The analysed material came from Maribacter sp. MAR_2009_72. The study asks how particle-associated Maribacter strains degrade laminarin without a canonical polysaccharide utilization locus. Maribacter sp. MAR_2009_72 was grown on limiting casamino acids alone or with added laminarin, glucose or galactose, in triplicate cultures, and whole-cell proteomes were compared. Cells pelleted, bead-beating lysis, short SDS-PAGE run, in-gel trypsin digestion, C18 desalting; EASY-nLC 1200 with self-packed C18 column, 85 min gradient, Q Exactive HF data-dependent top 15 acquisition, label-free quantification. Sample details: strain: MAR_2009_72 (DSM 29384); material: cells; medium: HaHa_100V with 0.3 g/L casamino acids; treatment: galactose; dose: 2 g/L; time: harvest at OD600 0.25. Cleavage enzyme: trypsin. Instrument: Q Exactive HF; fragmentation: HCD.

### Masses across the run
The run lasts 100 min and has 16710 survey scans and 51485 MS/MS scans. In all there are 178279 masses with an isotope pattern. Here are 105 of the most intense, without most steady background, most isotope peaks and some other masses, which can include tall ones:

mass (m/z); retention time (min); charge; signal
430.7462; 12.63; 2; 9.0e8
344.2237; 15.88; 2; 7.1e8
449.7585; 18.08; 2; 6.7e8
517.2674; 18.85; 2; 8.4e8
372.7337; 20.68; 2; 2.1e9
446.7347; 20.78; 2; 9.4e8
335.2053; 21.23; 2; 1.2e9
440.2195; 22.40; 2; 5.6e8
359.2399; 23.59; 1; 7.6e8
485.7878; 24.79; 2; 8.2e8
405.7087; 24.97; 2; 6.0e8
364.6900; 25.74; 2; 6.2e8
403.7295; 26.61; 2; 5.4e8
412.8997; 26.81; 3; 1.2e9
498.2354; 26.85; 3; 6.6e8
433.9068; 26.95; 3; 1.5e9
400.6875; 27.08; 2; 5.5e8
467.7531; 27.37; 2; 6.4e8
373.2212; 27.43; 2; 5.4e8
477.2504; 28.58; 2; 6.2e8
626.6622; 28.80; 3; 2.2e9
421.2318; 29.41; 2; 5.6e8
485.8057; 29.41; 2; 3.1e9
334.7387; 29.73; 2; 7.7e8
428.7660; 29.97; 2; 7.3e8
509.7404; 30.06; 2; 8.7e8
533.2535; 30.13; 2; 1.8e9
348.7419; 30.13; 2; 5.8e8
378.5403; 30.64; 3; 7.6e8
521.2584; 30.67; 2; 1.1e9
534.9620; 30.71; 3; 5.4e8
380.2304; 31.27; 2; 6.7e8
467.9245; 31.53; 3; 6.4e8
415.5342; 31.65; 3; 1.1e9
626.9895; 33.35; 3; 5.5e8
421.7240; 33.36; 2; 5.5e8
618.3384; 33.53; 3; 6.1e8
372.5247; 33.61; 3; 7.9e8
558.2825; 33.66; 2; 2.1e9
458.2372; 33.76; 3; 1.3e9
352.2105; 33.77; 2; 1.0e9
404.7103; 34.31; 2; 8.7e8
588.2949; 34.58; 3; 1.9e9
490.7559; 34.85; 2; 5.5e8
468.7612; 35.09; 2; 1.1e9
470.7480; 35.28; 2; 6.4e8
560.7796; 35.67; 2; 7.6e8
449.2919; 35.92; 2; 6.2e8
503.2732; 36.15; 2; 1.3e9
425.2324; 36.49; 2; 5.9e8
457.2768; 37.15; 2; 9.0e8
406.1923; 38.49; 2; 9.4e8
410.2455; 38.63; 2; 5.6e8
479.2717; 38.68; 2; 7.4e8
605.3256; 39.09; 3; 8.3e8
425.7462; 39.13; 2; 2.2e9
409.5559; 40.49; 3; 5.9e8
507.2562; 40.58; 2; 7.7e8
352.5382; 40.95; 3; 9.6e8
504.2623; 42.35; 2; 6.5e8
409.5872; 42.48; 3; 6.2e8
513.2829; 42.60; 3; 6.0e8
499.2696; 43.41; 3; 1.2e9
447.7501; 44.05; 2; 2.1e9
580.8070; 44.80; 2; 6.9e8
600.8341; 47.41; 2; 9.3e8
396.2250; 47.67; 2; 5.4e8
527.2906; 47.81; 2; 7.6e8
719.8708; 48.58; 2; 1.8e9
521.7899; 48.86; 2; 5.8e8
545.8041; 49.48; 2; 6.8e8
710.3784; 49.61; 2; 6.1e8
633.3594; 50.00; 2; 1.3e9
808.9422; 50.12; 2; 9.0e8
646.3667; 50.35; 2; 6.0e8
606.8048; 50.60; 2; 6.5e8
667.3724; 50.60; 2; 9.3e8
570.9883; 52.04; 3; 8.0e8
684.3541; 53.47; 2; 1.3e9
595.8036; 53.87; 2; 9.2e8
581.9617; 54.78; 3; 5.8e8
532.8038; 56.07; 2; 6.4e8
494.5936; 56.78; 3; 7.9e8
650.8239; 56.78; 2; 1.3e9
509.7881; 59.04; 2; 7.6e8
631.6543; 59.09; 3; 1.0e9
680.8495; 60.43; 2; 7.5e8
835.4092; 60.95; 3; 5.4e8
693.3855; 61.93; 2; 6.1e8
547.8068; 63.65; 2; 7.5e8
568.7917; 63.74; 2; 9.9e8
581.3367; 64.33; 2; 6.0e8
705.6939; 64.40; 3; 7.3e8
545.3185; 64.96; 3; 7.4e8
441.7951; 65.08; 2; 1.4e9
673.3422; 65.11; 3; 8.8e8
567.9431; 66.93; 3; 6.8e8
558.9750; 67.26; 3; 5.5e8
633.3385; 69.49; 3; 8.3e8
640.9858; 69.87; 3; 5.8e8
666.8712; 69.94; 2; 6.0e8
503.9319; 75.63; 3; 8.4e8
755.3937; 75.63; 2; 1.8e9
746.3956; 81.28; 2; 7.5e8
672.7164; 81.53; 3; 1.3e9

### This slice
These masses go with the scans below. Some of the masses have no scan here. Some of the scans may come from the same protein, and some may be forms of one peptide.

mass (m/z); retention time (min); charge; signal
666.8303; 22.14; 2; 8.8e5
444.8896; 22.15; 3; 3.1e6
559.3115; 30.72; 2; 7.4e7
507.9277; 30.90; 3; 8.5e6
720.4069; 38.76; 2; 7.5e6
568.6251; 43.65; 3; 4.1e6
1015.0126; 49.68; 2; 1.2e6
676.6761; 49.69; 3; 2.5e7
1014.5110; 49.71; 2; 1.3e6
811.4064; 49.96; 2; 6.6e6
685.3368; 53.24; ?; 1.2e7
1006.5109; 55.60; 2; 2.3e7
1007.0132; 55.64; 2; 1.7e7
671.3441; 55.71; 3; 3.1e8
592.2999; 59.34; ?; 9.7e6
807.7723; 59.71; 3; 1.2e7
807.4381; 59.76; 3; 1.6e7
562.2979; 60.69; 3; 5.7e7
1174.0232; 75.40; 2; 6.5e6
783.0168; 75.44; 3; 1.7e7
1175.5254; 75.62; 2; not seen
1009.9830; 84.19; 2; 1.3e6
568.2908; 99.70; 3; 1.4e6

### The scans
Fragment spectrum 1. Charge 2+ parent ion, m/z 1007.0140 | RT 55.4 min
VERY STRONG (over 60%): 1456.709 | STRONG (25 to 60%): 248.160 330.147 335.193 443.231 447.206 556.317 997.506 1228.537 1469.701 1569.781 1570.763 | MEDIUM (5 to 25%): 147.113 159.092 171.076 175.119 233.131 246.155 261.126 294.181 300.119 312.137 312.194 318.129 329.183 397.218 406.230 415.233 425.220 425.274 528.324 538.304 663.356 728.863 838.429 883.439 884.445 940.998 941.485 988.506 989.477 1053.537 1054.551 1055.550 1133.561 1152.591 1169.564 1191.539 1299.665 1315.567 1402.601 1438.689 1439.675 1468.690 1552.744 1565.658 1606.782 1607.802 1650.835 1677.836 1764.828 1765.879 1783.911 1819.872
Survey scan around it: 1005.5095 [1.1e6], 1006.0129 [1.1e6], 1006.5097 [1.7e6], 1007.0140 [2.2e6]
Candidates:
1. MPTIIPVRDEFGSYASTK isolated at M+1, confident
Peak annotations: 1456.709 y13, 335.193 y3, 997.506 precursor-H2O^2, 1569.781 y14, 443.231 b4, 248.160 y2, 556.317 b5, 330.147 b3, 425.220 b4-H2O, 406.230 y4, 1677.836 b15, 940.998 y17^2, 312.194 int. PTI, 528.324 a5, 1439.675 y13-NH3, 425.274 int. PTII, 147.113 y1, 728.863 y13^2, 1764.828 b16, 1765.879 y16-H2O, 312.137 b3-H2O, 1606.782 b14, 294.181 int. PTI-H2O, 1299.665 b11, 1438.689 y13-H2O, 1783.911 y16, 1152.591 b10, 538.304 b5-H2O, 1552.744 y14-NH3

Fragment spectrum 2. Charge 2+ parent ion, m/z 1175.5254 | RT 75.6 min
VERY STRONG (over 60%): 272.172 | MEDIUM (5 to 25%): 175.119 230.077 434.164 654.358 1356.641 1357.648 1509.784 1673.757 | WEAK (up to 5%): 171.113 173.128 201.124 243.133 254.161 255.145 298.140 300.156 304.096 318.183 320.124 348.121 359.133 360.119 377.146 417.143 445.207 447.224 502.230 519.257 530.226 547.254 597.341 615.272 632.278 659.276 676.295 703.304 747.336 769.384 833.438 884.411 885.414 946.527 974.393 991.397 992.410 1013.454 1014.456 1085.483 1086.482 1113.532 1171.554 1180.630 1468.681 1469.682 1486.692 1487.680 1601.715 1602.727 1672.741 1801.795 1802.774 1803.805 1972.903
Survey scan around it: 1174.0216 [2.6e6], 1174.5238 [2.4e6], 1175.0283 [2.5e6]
Candidates:
1. NDFGLEADEPFVEDDGPLDPR isolated at M+3, confident
Peak annotations: 272.172 y2, 1357.648 y12 M+1, 175.119 y1, 654.358 y6, 434.164 b4, 230.077 b2, 1356.641 y12, 377.146 b3, 1014.456 y9 M+1, 547.254 b5, 1013.454 y9, 769.384 y7, 676.295 b6, 519.257 a5, 417.143 b4-NH3, 885.414 y8 M+1, 447.224 int. FGLE, 359.133 b3-H2O, 255.145 y2-NH3, 171.113 int. GL, 254.161 y2-H2O, 318.183 int. FGL, 884.411 y8, 320.124 int. DFG, 300.156 int. GLE, 243.133 int. LE, 530.226 b5-NH3, 360.119 b3-NH3, 991.397 b9, 597.341 y5, 747.336 b7

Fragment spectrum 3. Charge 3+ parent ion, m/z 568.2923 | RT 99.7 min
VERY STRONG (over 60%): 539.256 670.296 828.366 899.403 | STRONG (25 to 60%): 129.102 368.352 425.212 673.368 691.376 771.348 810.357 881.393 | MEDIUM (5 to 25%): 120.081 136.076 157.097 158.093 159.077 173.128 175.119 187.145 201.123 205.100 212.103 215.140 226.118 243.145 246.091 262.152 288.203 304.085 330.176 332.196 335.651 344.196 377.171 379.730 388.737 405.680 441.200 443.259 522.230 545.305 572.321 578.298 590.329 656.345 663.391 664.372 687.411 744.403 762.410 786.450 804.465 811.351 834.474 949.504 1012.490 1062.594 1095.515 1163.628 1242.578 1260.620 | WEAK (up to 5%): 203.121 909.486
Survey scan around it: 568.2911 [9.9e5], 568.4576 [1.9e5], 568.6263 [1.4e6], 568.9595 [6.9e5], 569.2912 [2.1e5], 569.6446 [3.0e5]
Candidates:
1. LSNKFTIAGTMNYSR, confident
Peak annotations: 539.256 y4, 828.366 y7, 899.403 y8, 670.296 y5, 691.376 b6, 881.393 y8-H2O, 810.357 y7-H2O, 673.368 b6-H2O, 425.212 y3, 771.348 y6, 120.081 imm. F, 173.128 a2, 804.465 b7, 262.152 y2, 201.123 b2, 405.680 y7-H2O^2, 175.119 y1, 187.145 int. TI-CO, 522.230 y4-NH3, 786.450 b7-H2O, 590.329 b5, 136.076 imm. Y, 441.200 y8-H2O^2, 158.093 y1-NH3, 443.259 b4, 246.091 int. MN, 335.651 y5^2, 243.145 int. NK, 330.176 int. SNK, 1095.515 y10-H2O, 215.140 int. TI, 1012.490 y9, 159.077 int. GT, 1242.578 y11-H2O, 572.321 b5-H2O, 377.171 y6-H2O^2

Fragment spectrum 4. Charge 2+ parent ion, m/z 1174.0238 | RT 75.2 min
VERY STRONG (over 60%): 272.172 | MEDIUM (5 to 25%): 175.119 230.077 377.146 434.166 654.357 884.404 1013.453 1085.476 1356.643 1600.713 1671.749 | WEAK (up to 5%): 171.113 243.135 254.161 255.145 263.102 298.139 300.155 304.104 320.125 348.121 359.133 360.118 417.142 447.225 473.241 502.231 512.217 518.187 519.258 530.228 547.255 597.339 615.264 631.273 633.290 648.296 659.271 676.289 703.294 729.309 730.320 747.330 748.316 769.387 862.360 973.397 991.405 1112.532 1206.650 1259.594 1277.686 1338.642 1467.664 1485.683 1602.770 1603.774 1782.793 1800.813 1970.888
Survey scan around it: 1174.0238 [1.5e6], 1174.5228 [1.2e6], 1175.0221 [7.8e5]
Candidates:
1. NDFGLEADEPFVEDDGPLDPR, confident
Peak annotations: 272.172 y2, 1356.643 y12, 654.357 y6, 434.166 b4, 1671.749 y15, 175.119 y1, 377.146 b3, 1013.453 y9, 1600.713 y14, 884.404 y8, 230.077 b2, 1485.683 y13, 769.387 y7, 547.255 b5, 1800.813 y16, 519.258 a5, 417.142 b4-NH3, 676.289 b6, 1112.532 y10, 991.405 b9, 447.225 int. FGLE, 747.330 b7, 320.125 int. DFG, 862.360 b8, 659.271 b6-NH3, 243.135 int. LE, 473.241 int. EPFV, 255.145 y2-NH3, 171.113 int. GL, 703.294 int. PFVEDD, 1467.664 y13-H2O, 530.228 b5-NH3, 254.161 y2-H2O, 359.133 b3-H2O, 360.118 b3-NH3, 300.155 int. GLE, 1970.888 y18, 1259.594 y11, 263.102 int. DF, 729.309 b7-H2O, 1782.793 y16-H2O, 648.296 a6, 597.339 y5, 973.397 b9-H2O, 1338.642 y12-H2O

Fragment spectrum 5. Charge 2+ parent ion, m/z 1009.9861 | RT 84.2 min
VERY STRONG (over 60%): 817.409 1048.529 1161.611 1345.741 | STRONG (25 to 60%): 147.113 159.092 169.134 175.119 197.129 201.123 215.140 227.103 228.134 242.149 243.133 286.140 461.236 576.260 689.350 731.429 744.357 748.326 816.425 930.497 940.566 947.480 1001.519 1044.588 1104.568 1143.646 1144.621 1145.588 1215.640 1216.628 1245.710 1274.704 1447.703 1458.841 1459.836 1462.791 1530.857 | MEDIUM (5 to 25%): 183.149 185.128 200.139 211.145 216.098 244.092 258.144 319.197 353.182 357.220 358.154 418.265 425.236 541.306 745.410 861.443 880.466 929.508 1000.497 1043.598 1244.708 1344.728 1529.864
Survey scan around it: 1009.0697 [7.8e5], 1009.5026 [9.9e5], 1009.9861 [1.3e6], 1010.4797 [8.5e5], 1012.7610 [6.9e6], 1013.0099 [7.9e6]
Candidates: unknown

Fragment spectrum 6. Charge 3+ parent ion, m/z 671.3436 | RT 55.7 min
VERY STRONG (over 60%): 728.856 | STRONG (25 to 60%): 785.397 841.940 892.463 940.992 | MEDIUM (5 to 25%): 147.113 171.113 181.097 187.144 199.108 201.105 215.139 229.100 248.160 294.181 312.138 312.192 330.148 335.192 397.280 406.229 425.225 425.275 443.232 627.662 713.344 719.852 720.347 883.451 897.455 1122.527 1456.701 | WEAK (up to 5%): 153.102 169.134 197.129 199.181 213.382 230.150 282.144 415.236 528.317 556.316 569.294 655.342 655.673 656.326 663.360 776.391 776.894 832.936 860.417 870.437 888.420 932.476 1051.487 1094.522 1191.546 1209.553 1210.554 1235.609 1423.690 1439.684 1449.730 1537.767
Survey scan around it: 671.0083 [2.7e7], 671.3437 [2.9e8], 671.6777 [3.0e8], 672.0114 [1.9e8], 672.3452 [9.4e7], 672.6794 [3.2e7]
Candidates:
1. MPTIIPVRDEFGSYASTK, confident
Peak annotations: 728.856 y13^2, 785.397 y14^2, 892.463 y16^2, 841.940 y15^2, 940.992 y17^2, 181.097 int. PT-H2O, 312.192 int. PTI, 294.181 int. PTI-H2O, 330.148 b3, 335.192 y3, 199.108 int. PT, 627.662 y17^3, 187.144 int. TI-CO, 171.113 int. PT-CO, 201.105 a2, 248.160 y2, 1456.701 y13, 883.451 y16-H2O^2, 215.139 int. TI, 147.113 y1, 229.100 b2, 406.229 y4, 312.138 b3-H2O, 720.347 y13-NH3^2, 425.275 int. PTII, 443.232 b4, 719.852 y13-H2O^2, 713.344 y7, 425.225 b4-H2O, 415.236 a4, 197.129 int. PV, 1439.684 y13-NH3, 169.134 int. PV-CO, 230.150 y2-H2O, 860.417 y8, 932.476 y17-NH3^2, 776.894 y14-H2O^2 M+1, 569.294 y5, 776.391 y14-H2O^2, 656.326 y6, 528.317 a5, 556.316 b5, 832.936 y15-H2O^2

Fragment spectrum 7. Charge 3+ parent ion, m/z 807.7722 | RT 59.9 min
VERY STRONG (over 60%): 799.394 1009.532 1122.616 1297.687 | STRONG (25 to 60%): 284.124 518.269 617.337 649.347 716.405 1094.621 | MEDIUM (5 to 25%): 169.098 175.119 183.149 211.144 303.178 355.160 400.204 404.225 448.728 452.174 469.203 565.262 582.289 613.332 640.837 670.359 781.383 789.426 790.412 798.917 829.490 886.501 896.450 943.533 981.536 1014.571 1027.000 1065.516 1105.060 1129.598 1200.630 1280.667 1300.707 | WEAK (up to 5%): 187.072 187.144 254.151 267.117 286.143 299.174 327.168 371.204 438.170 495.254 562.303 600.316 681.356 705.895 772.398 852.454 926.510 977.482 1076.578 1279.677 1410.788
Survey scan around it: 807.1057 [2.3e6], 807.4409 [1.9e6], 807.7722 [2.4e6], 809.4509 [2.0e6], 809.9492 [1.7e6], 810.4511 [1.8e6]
Candidates:
1. RVDLEGEPIIPADANLVVNTQR isolated at M+2, confident
Peak annotations: 1122.616 b10, 1297.687 y12, 1009.532 b9, 799.394 b7, 716.405 y6, 617.337 y5, 1094.621 a10, 284.124 int. GEP, 518.269 y4, 649.347 y12^2, 981.536 a9, 943.533 y8, 829.490 y7, 1014.571 y9, 1129.598 y10, 183.149 int. PI-CO, 1280.667 y12-NH3, 582.289 int. PADANL, 469.203 int. PADAN, 355.160 int. PADA, 448.728 b8^2, 211.144 int. PI, 175.119 y1, 613.332 b5, 1200.630 y11, 404.225 y3, 169.098 int. PA, 670.359 b6, 400.204 b7^2, 781.383 b7-H2O, 640.837 y12-NH3^2, 896.450 b8, 303.178 y2, 371.204 b3, 187.072 int. EG, 1279.677 y12-H2O, 327.168 b6-NH3^2, 705.895 y13^2, 852.454 b16^2, 926.510 y8-NH3, 600.316 y5-NH3, 299.174 int. ANL

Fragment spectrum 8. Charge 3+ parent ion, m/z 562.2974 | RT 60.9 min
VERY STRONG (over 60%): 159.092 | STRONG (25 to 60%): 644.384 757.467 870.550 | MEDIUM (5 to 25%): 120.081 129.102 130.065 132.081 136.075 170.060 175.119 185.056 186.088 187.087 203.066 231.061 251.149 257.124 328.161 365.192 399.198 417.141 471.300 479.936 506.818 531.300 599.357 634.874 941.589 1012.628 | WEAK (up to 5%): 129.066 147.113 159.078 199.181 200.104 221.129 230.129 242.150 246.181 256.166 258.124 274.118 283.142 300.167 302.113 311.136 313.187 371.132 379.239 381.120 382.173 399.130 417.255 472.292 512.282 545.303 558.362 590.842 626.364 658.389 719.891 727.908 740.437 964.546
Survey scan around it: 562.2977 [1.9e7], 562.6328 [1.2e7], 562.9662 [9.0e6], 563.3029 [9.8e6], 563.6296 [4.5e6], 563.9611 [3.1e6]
Candidates:
1. DDWAGQAAILLNNKR, confident
Peak annotations: 159.092 imm. W, 757.467 y6, 870.550 y7, 644.384 y5, 634.874 y12^2, 599.357 y11^2, 941.589 y8, 1012.628 y9, 257.124 int. AGQ, 531.300 y4, 186.088 int. GQ, 328.161 int. AGQA, 175.119 y1, 231.061 b2, 506.818 y9^2, 203.066 a2, 417.141 b3, 471.300 y8^2, 727.908 y13^2, 129.066 int. AG, 399.130 b3-H2O, 258.124 int. WA, 256.166 int. AAI, 230.129 int. WA-CO, 626.364 y12-NH3^2, 379.239 y6^2, 302.113 int. DW, 590.842 y11-NH3^2, 417.255 y3, 274.118 int. DW-CO, 200.104 int. QA, 740.437 y6-NH3

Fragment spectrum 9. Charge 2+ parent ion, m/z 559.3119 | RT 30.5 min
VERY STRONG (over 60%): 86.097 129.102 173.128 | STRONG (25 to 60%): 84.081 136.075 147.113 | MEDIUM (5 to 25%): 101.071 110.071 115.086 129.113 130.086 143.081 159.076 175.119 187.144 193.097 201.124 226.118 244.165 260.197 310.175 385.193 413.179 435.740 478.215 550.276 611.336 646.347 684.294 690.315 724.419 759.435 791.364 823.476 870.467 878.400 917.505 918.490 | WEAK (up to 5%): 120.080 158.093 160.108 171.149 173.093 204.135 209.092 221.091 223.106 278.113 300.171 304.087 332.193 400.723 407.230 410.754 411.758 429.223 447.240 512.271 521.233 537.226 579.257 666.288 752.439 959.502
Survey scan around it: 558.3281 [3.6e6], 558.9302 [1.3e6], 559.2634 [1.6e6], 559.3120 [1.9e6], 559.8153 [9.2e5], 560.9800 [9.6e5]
Candidates:
1. TVSAINSLQGK, leaning
Peak annotations: 86.097 imm. L/I, 129.102 y1-H2O, 173.128 a2, 84.081 imm. K-NH3, 147.113 y1, 917.505 y9, 201.124 b2, 130.086 y1-NH3, 646.347 y6, 101.071 imm. Q, 759.435 y7, 204.135 y2, 332.193 y3, 407.230 y8-NH3^2

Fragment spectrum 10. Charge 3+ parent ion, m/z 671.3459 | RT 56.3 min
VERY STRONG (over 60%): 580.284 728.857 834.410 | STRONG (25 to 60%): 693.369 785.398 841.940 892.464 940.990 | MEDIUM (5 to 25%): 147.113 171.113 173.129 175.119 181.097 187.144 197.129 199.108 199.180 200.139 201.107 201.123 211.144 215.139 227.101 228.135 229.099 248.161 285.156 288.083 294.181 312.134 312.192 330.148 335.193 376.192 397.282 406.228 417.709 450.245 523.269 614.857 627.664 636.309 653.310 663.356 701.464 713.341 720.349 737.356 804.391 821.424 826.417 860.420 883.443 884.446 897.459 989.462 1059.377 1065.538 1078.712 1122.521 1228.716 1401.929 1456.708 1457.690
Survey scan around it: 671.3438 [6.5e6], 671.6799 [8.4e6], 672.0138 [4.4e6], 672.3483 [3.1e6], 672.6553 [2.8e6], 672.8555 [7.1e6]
Same precursor as scan 6. The peaks in common include that scan's y8, y13, y13^2, y14^2, y15^2, y16^2, y17^2 and y17^3.
Candidates:
1. MPTIIPVRDEFGSYASTK, confident
Peak annotations: 728.857 y13^2, 785.398 y14^2, 892.464 y16^2, 940.990 y17^2, 841.940 y15^2, 294.181 int. PTI-H2O, 312.192 int. PTI, 147.113 y1, 330.148 b3, 335.193 y3, 1456.708 y13, 627.664 y17^3, 248.161 y2, 201.107 a2, 989.462 y9, 229.099 b2, 312.134 b3-H2O, 713.341 y7, 406.228 y4, 720.349 y13-NH3^2, 860.420 y8

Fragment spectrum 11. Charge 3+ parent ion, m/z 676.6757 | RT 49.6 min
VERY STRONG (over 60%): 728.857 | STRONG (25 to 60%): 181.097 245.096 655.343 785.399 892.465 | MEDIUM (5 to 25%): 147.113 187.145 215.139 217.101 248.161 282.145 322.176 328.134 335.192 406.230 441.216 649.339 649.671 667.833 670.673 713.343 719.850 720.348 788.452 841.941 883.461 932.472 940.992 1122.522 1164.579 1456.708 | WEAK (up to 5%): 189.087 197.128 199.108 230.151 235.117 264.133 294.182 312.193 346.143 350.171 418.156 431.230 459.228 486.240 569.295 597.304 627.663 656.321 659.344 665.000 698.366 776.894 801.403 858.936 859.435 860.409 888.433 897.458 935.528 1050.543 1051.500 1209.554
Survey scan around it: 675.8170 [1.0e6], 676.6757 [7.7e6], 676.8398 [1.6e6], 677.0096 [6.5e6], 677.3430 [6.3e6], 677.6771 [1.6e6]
Relative to scan 10, the neutral mass is about 15.99 Da heavier. The peaks in common include that scan's y8, y13, y13^2, y14^2, y15^2, y16^2, y17^2 and y17^3. Moved by the same mass: scan 10's b2 to 245.096, b3 to 346.143.
Candidates:
1. M[+15.9949]PTIIPVRDEFGSYASTK, confident
Peak annotations: 728.857 y13^2, 655.343 precursor-CH4SO^3, 785.399 y14^2, 181.097 b2-CH4SO, 245.096 b2, 892.465 y16^2, 940.992 y17^2, 841.941 y15^2, 248.161 y2, 147.113 y1, 883.461 y16-H2O^2, 335.192 y3, 670.673 precursor-H2O^3, 406.230 y4, 649.339 b11-H2O^2, 1456.708 y13, 215.139 int. TI, 713.343 y7, 187.145 int. TI-CO, 720.348 y13-NH3^2, 441.216 b4-H2O, 719.850 y13-H2O^2, 282.145 b3-CH4SO, 328.134 b3-H2O, 932.472 y17-NH3^2, 217.101 a2, 197.128 int. PV, 656.321 y6, 459.228 b4, 627.663 y17^3, 312.193 int. PTI, 199.108 int. PT, 860.409 y8, 346.143 b3, 294.182 int. PTI-H2O, 569.295 y5, 230.151 y2-H2O, 189.087 int. ST, 431.230 a4

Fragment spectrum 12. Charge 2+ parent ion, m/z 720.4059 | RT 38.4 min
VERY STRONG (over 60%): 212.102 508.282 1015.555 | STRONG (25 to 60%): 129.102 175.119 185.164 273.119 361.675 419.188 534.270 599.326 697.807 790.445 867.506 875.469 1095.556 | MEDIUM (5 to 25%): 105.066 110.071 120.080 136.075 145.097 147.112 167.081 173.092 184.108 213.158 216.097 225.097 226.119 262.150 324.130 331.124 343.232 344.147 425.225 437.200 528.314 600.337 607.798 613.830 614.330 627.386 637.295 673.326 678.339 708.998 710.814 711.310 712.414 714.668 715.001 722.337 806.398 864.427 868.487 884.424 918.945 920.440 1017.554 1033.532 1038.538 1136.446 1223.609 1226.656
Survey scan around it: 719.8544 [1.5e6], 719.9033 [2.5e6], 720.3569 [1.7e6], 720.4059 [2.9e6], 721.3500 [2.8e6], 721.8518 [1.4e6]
Candidates:
1. IVPNPQYVANPVK isolated at M+1, confident
Peak annotations: 1015.555 y9, 508.282 y9^2, 185.164 a2, 129.102 y1-H2O, 790.445 y7, 1226.656 y11, 147.112 y1, 614.330 y11^2 M+1, 528.314 y5, 613.830 y11^2, 627.386 y6, 213.158 b2, 136.075 imm. Y, 343.232 y3, 673.326 int. PQYVAN

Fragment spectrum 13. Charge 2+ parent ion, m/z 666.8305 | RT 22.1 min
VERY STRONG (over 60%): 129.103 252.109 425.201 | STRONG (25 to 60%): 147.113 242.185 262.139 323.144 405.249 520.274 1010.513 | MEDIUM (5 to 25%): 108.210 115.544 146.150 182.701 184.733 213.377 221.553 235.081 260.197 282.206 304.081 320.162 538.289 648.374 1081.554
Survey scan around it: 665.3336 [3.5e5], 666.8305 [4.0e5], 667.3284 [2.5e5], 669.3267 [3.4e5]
Candidates:
1. NHAYGAVASSDLK, fairly confident
Peak annotations: 129.103 y1-H2O, 252.109 b2, 242.185 y2-H2O, 147.113 y1, 323.144 b3, 1010.513 y10, 1081.554 y11, 260.197 y2, 235.081 b2-NH3

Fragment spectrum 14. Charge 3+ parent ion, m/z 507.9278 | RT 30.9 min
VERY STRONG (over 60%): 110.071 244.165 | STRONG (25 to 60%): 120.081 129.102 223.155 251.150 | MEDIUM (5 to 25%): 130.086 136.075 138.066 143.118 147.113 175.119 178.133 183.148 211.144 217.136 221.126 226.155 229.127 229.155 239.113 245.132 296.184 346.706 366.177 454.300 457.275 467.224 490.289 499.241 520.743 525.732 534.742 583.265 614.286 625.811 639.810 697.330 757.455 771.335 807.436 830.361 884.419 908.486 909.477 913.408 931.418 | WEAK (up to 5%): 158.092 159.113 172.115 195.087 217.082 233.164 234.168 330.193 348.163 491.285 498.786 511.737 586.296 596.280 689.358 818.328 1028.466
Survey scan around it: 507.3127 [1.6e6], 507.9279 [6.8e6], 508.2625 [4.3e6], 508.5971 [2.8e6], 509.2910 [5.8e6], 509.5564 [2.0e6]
Candidates:
1. HIDTFTDTHPIPK, confident
Peak annotations: 110.071 imm. H, 244.165 y2, 223.155 a2, 120.081 imm. F, 129.102 y1-H2O, 251.150 b2, 454.300 y4, 147.113 y1, 534.742 b9^2, 226.155 y2-H2O, 239.113 int. TH, 830.361 b7, 931.418 b8, 467.224 b4, 908.486 y8, 130.086 y1-NH3, 807.436 y7, 913.408 b8-H2O, 614.286 b5, 583.265 b10^2, 639.810 b11^2, 211.144 int. PI, 183.148 int. PI-CO, 525.732 b9-H2O^2, 366.177 b3, 296.184 y5^2, 346.706 y6^2, 697.330 b6-H2O, 586.296 a5, 596.280 b5-H2O, 348.163 b3-H2O, 217.082 int. DT

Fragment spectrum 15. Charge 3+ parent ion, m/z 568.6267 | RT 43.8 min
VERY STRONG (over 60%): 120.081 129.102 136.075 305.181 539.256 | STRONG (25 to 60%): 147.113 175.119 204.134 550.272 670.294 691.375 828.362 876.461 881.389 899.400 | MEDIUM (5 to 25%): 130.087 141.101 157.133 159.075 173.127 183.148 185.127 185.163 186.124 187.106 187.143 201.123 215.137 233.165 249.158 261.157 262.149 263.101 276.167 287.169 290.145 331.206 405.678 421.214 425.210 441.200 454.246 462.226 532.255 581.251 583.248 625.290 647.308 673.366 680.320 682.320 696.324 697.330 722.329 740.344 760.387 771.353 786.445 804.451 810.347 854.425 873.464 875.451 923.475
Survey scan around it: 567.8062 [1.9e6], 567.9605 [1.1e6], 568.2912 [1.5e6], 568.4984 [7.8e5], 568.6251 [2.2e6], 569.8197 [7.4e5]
Candidates:
1. LSNKFTIAGTMNYSR isolated at M+1, confident
Peak annotations: 539.256 y4, 136.075 imm. Y, 120.081 imm. F, 828.362 y7, 175.119 y1, 670.294 y5, 899.400 y8, 691.375 b6, 881.389 y8-H2O, 810.347 y7-H2O, 157.133 int. IA-CO, 771.353 y6, 201.123 b2, 173.127 a2, 405.678 y7-H2O^2, 185.127 int. IA, 425.210 y3, 804.451 b7, 262.149 y2, 673.366 b6-H2O, 287.169 a3, 159.075 int. GT, 187.143 int. TI-CO, 215.137 int. TI, 441.200 y8-H2O^2, 786.445 b7-H2O

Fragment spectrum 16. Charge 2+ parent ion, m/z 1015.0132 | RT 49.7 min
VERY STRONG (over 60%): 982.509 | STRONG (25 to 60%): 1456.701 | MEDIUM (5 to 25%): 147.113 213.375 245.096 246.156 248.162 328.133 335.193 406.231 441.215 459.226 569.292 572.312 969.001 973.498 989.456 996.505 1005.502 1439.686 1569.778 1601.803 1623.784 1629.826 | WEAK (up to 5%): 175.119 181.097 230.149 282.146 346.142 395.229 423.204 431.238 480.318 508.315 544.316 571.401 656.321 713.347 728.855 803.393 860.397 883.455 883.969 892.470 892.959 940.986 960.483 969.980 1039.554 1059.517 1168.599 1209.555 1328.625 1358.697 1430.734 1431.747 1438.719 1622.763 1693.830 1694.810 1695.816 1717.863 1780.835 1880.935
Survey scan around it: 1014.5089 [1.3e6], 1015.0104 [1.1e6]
Candidates:
1. M[+15.9949]PTIIPVRDEFGSYASTK isolated at M+1, confident
Peak annotations: 982.509 precursor-CH4SO^2, 1456.701 y13, 335.193 y3, 1569.778 y14, 245.096 b2, 572.312 b5, 1005.502 precursor-H2O^2, 248.162 y2, 441.215 b4-H2O, 406.231 y4, 459.226 b4, 569.292 y5, 1439.686 y13-NH3, 147.113 y1, 989.456 y9, 1629.826 b15-CH4SO, 328.133 b3-H2O, 940.986 y17^2, 282.146 b3-CH4SO, 508.315 b5-CH4SO, 544.316 a5, 803.393 b14-NH3^2, 181.097 b2-CH4SO, 1780.835 b16, 395.229 b4-CH4SO, 1693.830 b15, 713.347 y7, 892.470 y16^2, 1168.599 b10, 1622.763 b14, 1039.554 b9, 656.321 y6, 346.142 b3, 1438.719 y13-H2O, 883.455 y16-H2O^2, 230.149 y2-H2O, 728.855 y13^2

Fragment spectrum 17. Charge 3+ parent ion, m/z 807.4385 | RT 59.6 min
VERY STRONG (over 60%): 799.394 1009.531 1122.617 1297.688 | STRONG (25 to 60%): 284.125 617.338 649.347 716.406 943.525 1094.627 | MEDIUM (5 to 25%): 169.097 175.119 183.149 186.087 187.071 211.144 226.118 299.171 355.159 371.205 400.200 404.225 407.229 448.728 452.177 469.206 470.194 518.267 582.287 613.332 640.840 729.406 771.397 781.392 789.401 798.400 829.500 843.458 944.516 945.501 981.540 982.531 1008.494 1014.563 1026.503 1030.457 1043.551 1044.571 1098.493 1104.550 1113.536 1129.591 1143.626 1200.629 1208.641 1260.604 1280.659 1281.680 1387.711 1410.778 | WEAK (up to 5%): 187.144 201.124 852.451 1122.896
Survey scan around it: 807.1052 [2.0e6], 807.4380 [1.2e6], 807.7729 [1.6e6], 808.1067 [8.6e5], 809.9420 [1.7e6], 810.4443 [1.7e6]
Candidates:
1. RVDLEGEPIIPADANLVVNTQR isolated at M+1, confident
Peak annotations: 1122.617 b10, 1297.688 y12, 1009.531 b9, 799.394 b7, 617.338 y5, 716.406 y6, 1094.627 a10, 943.525 y8, 284.125 int. GEP, 649.347 y12^2, 518.267 y4, 981.540 a9, 1387.711 b13-H2O, 1129.591 y10, 469.206 int. PADAN, 183.149 int. PI-CO, 1280.659 y12-NH3, 582.287 int. PADANL, 1014.563 y9, 829.500 y7, 175.119 y1, 355.159 int. PADA, 211.144 int. PI, 448.728 b8^2, 1200.629 y11, 169.097 int. PA, 613.332 b5, 640.840 y12-NH3^2, 843.458 b16-H2O^2, 404.225 y3, 299.171 int. ANL, 187.071 int. EG, 1410.778 y13, 400.200 b7^2, 186.087 int. AN, 771.397 a7, 781.392 b7-H2O, 371.205 b3, 852.451 b16^2

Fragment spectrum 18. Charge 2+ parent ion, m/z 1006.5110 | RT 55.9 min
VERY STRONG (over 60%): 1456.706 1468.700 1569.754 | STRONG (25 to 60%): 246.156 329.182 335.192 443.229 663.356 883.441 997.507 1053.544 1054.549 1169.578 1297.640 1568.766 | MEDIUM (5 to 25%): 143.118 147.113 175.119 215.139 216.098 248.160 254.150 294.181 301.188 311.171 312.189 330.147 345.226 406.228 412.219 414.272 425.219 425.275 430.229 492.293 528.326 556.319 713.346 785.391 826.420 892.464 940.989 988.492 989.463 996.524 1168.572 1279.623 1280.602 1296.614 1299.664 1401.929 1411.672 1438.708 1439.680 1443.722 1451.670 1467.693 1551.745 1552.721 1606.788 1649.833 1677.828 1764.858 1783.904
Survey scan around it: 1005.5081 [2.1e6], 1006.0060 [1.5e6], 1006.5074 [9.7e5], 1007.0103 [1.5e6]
The same neutral mass as scan 6, in a different charge state and at about the same time. The peaks in common include scan 6's y2, y3, y4, y7, y13, y14^2, y16^2 and y17^2.
Candidates:
1. MPTIIPVRDEFGSYASTK, confident
Peak annotations: 1456.706 y13, 997.507 precursor-H2O^2, 335.192 y3, 443.229 b4, 556.319 b5, 248.160 y2, 1677.828 b15, 406.228 y4, 330.147 b3, 425.219 b4-H2O, 147.113 y1, 1438.708 y13-H2O, 785.391 y14^2, 940.989 y17^2, 713.346 y7, 425.275 int. PTII, 989.463 y9, 1649.833 a15, 1439.680 y13-NH3, 892.464 y16^2, 294.181 int. PTI-H2O, 1606.788 b14, 1764.858 b16, 312.189 int. PTI, 1783.904 y16, 1299.664 b11, 1443.722 b13
Probable second peptide in the scan: LSAGITGNQDGLGYGNFVAR (2+, m/z 1005.51): 175.119 y1, 246.156 y2, 329.182 b4, 345.226 y3, 492.293 y4, 663.356 y6, 826.420 y7, 883.441 y8, 996.524 y9, 1053.544 y10, 1168.572 y11, 1467.693 y14

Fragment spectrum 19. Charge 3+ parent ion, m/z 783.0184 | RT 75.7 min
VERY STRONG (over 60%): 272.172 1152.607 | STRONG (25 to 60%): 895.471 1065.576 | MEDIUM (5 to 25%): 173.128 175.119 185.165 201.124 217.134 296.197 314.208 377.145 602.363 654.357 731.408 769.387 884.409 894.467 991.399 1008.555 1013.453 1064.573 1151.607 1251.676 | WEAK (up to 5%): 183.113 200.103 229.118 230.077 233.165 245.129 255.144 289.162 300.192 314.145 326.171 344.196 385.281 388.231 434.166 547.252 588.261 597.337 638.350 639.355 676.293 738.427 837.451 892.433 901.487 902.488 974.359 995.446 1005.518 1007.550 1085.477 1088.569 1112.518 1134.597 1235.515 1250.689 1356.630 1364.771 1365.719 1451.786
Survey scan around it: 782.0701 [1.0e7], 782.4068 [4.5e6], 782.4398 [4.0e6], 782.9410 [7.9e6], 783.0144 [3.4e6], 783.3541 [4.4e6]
Same neutral mass as scan 4, in a different charge state. The peaks in common include scan 4's y2, y5, y6, y7, y8, y9, y10 and y12.
Candidates:
1. NDFGLEADEPFVEDDGPLDPR, confident
Peak annotations: 272.172 y2, 654.357 y6, 1013.453 y9, 175.119 y1, 884.409 y8, 991.399 b9, 769.387 y7, 377.145 b3, 597.337 y5, 230.077 b2, 326.171 int. PLD, 547.252 b5, 434.166 b4, 1112.518 y10, 676.293 b6, 1235.515 b11, 1356.630 y12, 255.144 y2-NH3, 344.196 int. PFV, 995.446 y9-H2O

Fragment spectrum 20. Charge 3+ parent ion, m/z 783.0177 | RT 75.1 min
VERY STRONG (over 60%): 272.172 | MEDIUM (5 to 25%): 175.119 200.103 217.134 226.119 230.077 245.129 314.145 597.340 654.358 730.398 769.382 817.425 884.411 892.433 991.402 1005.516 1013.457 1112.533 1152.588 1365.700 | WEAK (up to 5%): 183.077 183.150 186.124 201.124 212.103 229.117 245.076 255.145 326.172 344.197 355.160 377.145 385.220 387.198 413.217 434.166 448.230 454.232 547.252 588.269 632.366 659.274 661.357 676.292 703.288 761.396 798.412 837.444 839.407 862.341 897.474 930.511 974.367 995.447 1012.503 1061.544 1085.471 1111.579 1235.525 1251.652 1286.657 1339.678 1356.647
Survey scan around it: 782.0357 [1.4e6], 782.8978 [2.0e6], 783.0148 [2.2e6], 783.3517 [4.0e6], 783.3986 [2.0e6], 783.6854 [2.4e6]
Same neutral mass as scan 4, in a different charge state and at about the same time. Recurring here: scan 4's y2, y5, y6, y7, y8, y9, y10 and y12.
Candidates:
1. NDFGLEADEPFVEDDGPLDPR, confident
Peak annotations: 272.172 y2, 654.358 y6, 1013.457 y9, 175.119 y1, 884.411 y8, 991.402 b9, 1112.533 y10, 217.134 int. PF-CO, 769.382 y7, 245.129 int. PF, 597.340 y5, 230.077 b2, 377.145 b3, 434.166 b4, 326.172 int. PLD, 547.252 b5, 1235.525 b11, 255.145 y2-NH3, 201.124 int. VE-CO, 974.367 b9-NH3, 676.292 b6, 588.269 int. PFVED, 229.117 int. VE, 344.197 int. PFV, 995.447 y9-H2O, 387.198 y3, 245.076 int. DE, 659.274 b6-NH3, 1356.647 y12

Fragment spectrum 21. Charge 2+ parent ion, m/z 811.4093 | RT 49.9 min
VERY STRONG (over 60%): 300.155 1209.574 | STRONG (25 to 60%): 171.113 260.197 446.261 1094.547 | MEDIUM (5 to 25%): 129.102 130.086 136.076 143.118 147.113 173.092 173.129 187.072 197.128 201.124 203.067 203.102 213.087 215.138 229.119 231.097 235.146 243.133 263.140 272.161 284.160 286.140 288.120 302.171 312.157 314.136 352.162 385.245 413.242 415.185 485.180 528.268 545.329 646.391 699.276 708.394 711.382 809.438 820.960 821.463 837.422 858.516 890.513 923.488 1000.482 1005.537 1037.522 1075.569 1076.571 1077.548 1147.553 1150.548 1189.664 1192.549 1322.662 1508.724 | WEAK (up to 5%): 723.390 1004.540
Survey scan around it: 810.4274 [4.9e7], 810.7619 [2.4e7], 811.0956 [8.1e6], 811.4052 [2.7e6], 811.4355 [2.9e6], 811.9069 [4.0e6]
Candidates:
1. LGEIDGNNTYVGELK, confident
Peak annotations: 300.155 b3, 1209.574 y11, 446.261 y4, 171.113 b2, 1094.547 y10, 260.197 y2, 545.329 y5, 147.113 y1, 187.072 int. GE, 129.102 y1-H2O, 708.394 y6, 923.488 y8, 809.438 y7, 1322.662 y12, 272.161 a3, 385.245 a4, 136.076 imm. Y, 415.185 int. GEID, 130.086 y1-NH3, 201.124 int. ID-CO, 215.138 int. EI-CO, 1192.549 y11-NH3, 1037.522 y9, 229.119 int. ID, 528.268 b5, 286.140 int. IDG, 243.133 int. EI, 413.242 b4, 235.146 int. YV-CO, 263.140 int. YV, 1508.724 y14, 143.118 a2

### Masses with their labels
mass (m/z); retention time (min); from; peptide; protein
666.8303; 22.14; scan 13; NHAYGAVASSDLK; -
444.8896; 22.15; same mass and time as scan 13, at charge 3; NHAYGAVASSDLK; -
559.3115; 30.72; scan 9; TVSAINSLQGK (uncertain); -
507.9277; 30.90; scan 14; HIDTFTDTHPIPK; -
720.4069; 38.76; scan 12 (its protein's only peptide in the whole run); IVPNPQYVANPVK isolated at M+1; D-alanyl-D-alanine dipeptidase (A0A1H4U306) (rests on one peptide)
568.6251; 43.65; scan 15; LSNKFTIAGTMNYSR isolated at M+1; -
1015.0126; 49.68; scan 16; M[+15.9949]PTIIPVRDEFGSYASTK isolated at M+1; -
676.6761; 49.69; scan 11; M[+15.9949]PTIIPVRDEFGSYASTK; -
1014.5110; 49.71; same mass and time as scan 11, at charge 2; M[+15.9949]PTIIPVRDEFGSYASTK; -
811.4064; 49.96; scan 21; LGEIDGNNTYVGELK; -
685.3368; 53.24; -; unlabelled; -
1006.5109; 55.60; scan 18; MPTIIPVRDEFGSYASTK; -
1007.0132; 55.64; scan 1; MPTIIPVRDEFGSYASTK isolated at M+1; -
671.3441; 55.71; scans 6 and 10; MPTIIPVRDEFGSYASTK; -
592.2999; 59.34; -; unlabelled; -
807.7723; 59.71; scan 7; RVDLEGEPIIPADANLVVNTQR isolated at M+2; -
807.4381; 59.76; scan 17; RVDLEGEPIIPADANLVVNTQR isolated at M+1; -
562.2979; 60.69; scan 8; DDWAGQAAILLNNKR; -
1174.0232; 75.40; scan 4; NDFGLEADEPFVEDDGPLDPR; -
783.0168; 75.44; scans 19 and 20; NDFGLEADEPFVEDDGPLDPR; -
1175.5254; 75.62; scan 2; NDFGLEADEPFVEDDGPLDPR isolated at M+3; -
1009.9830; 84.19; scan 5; unlabelled; -
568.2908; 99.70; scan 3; LSNKFTIAGTMNYSR; -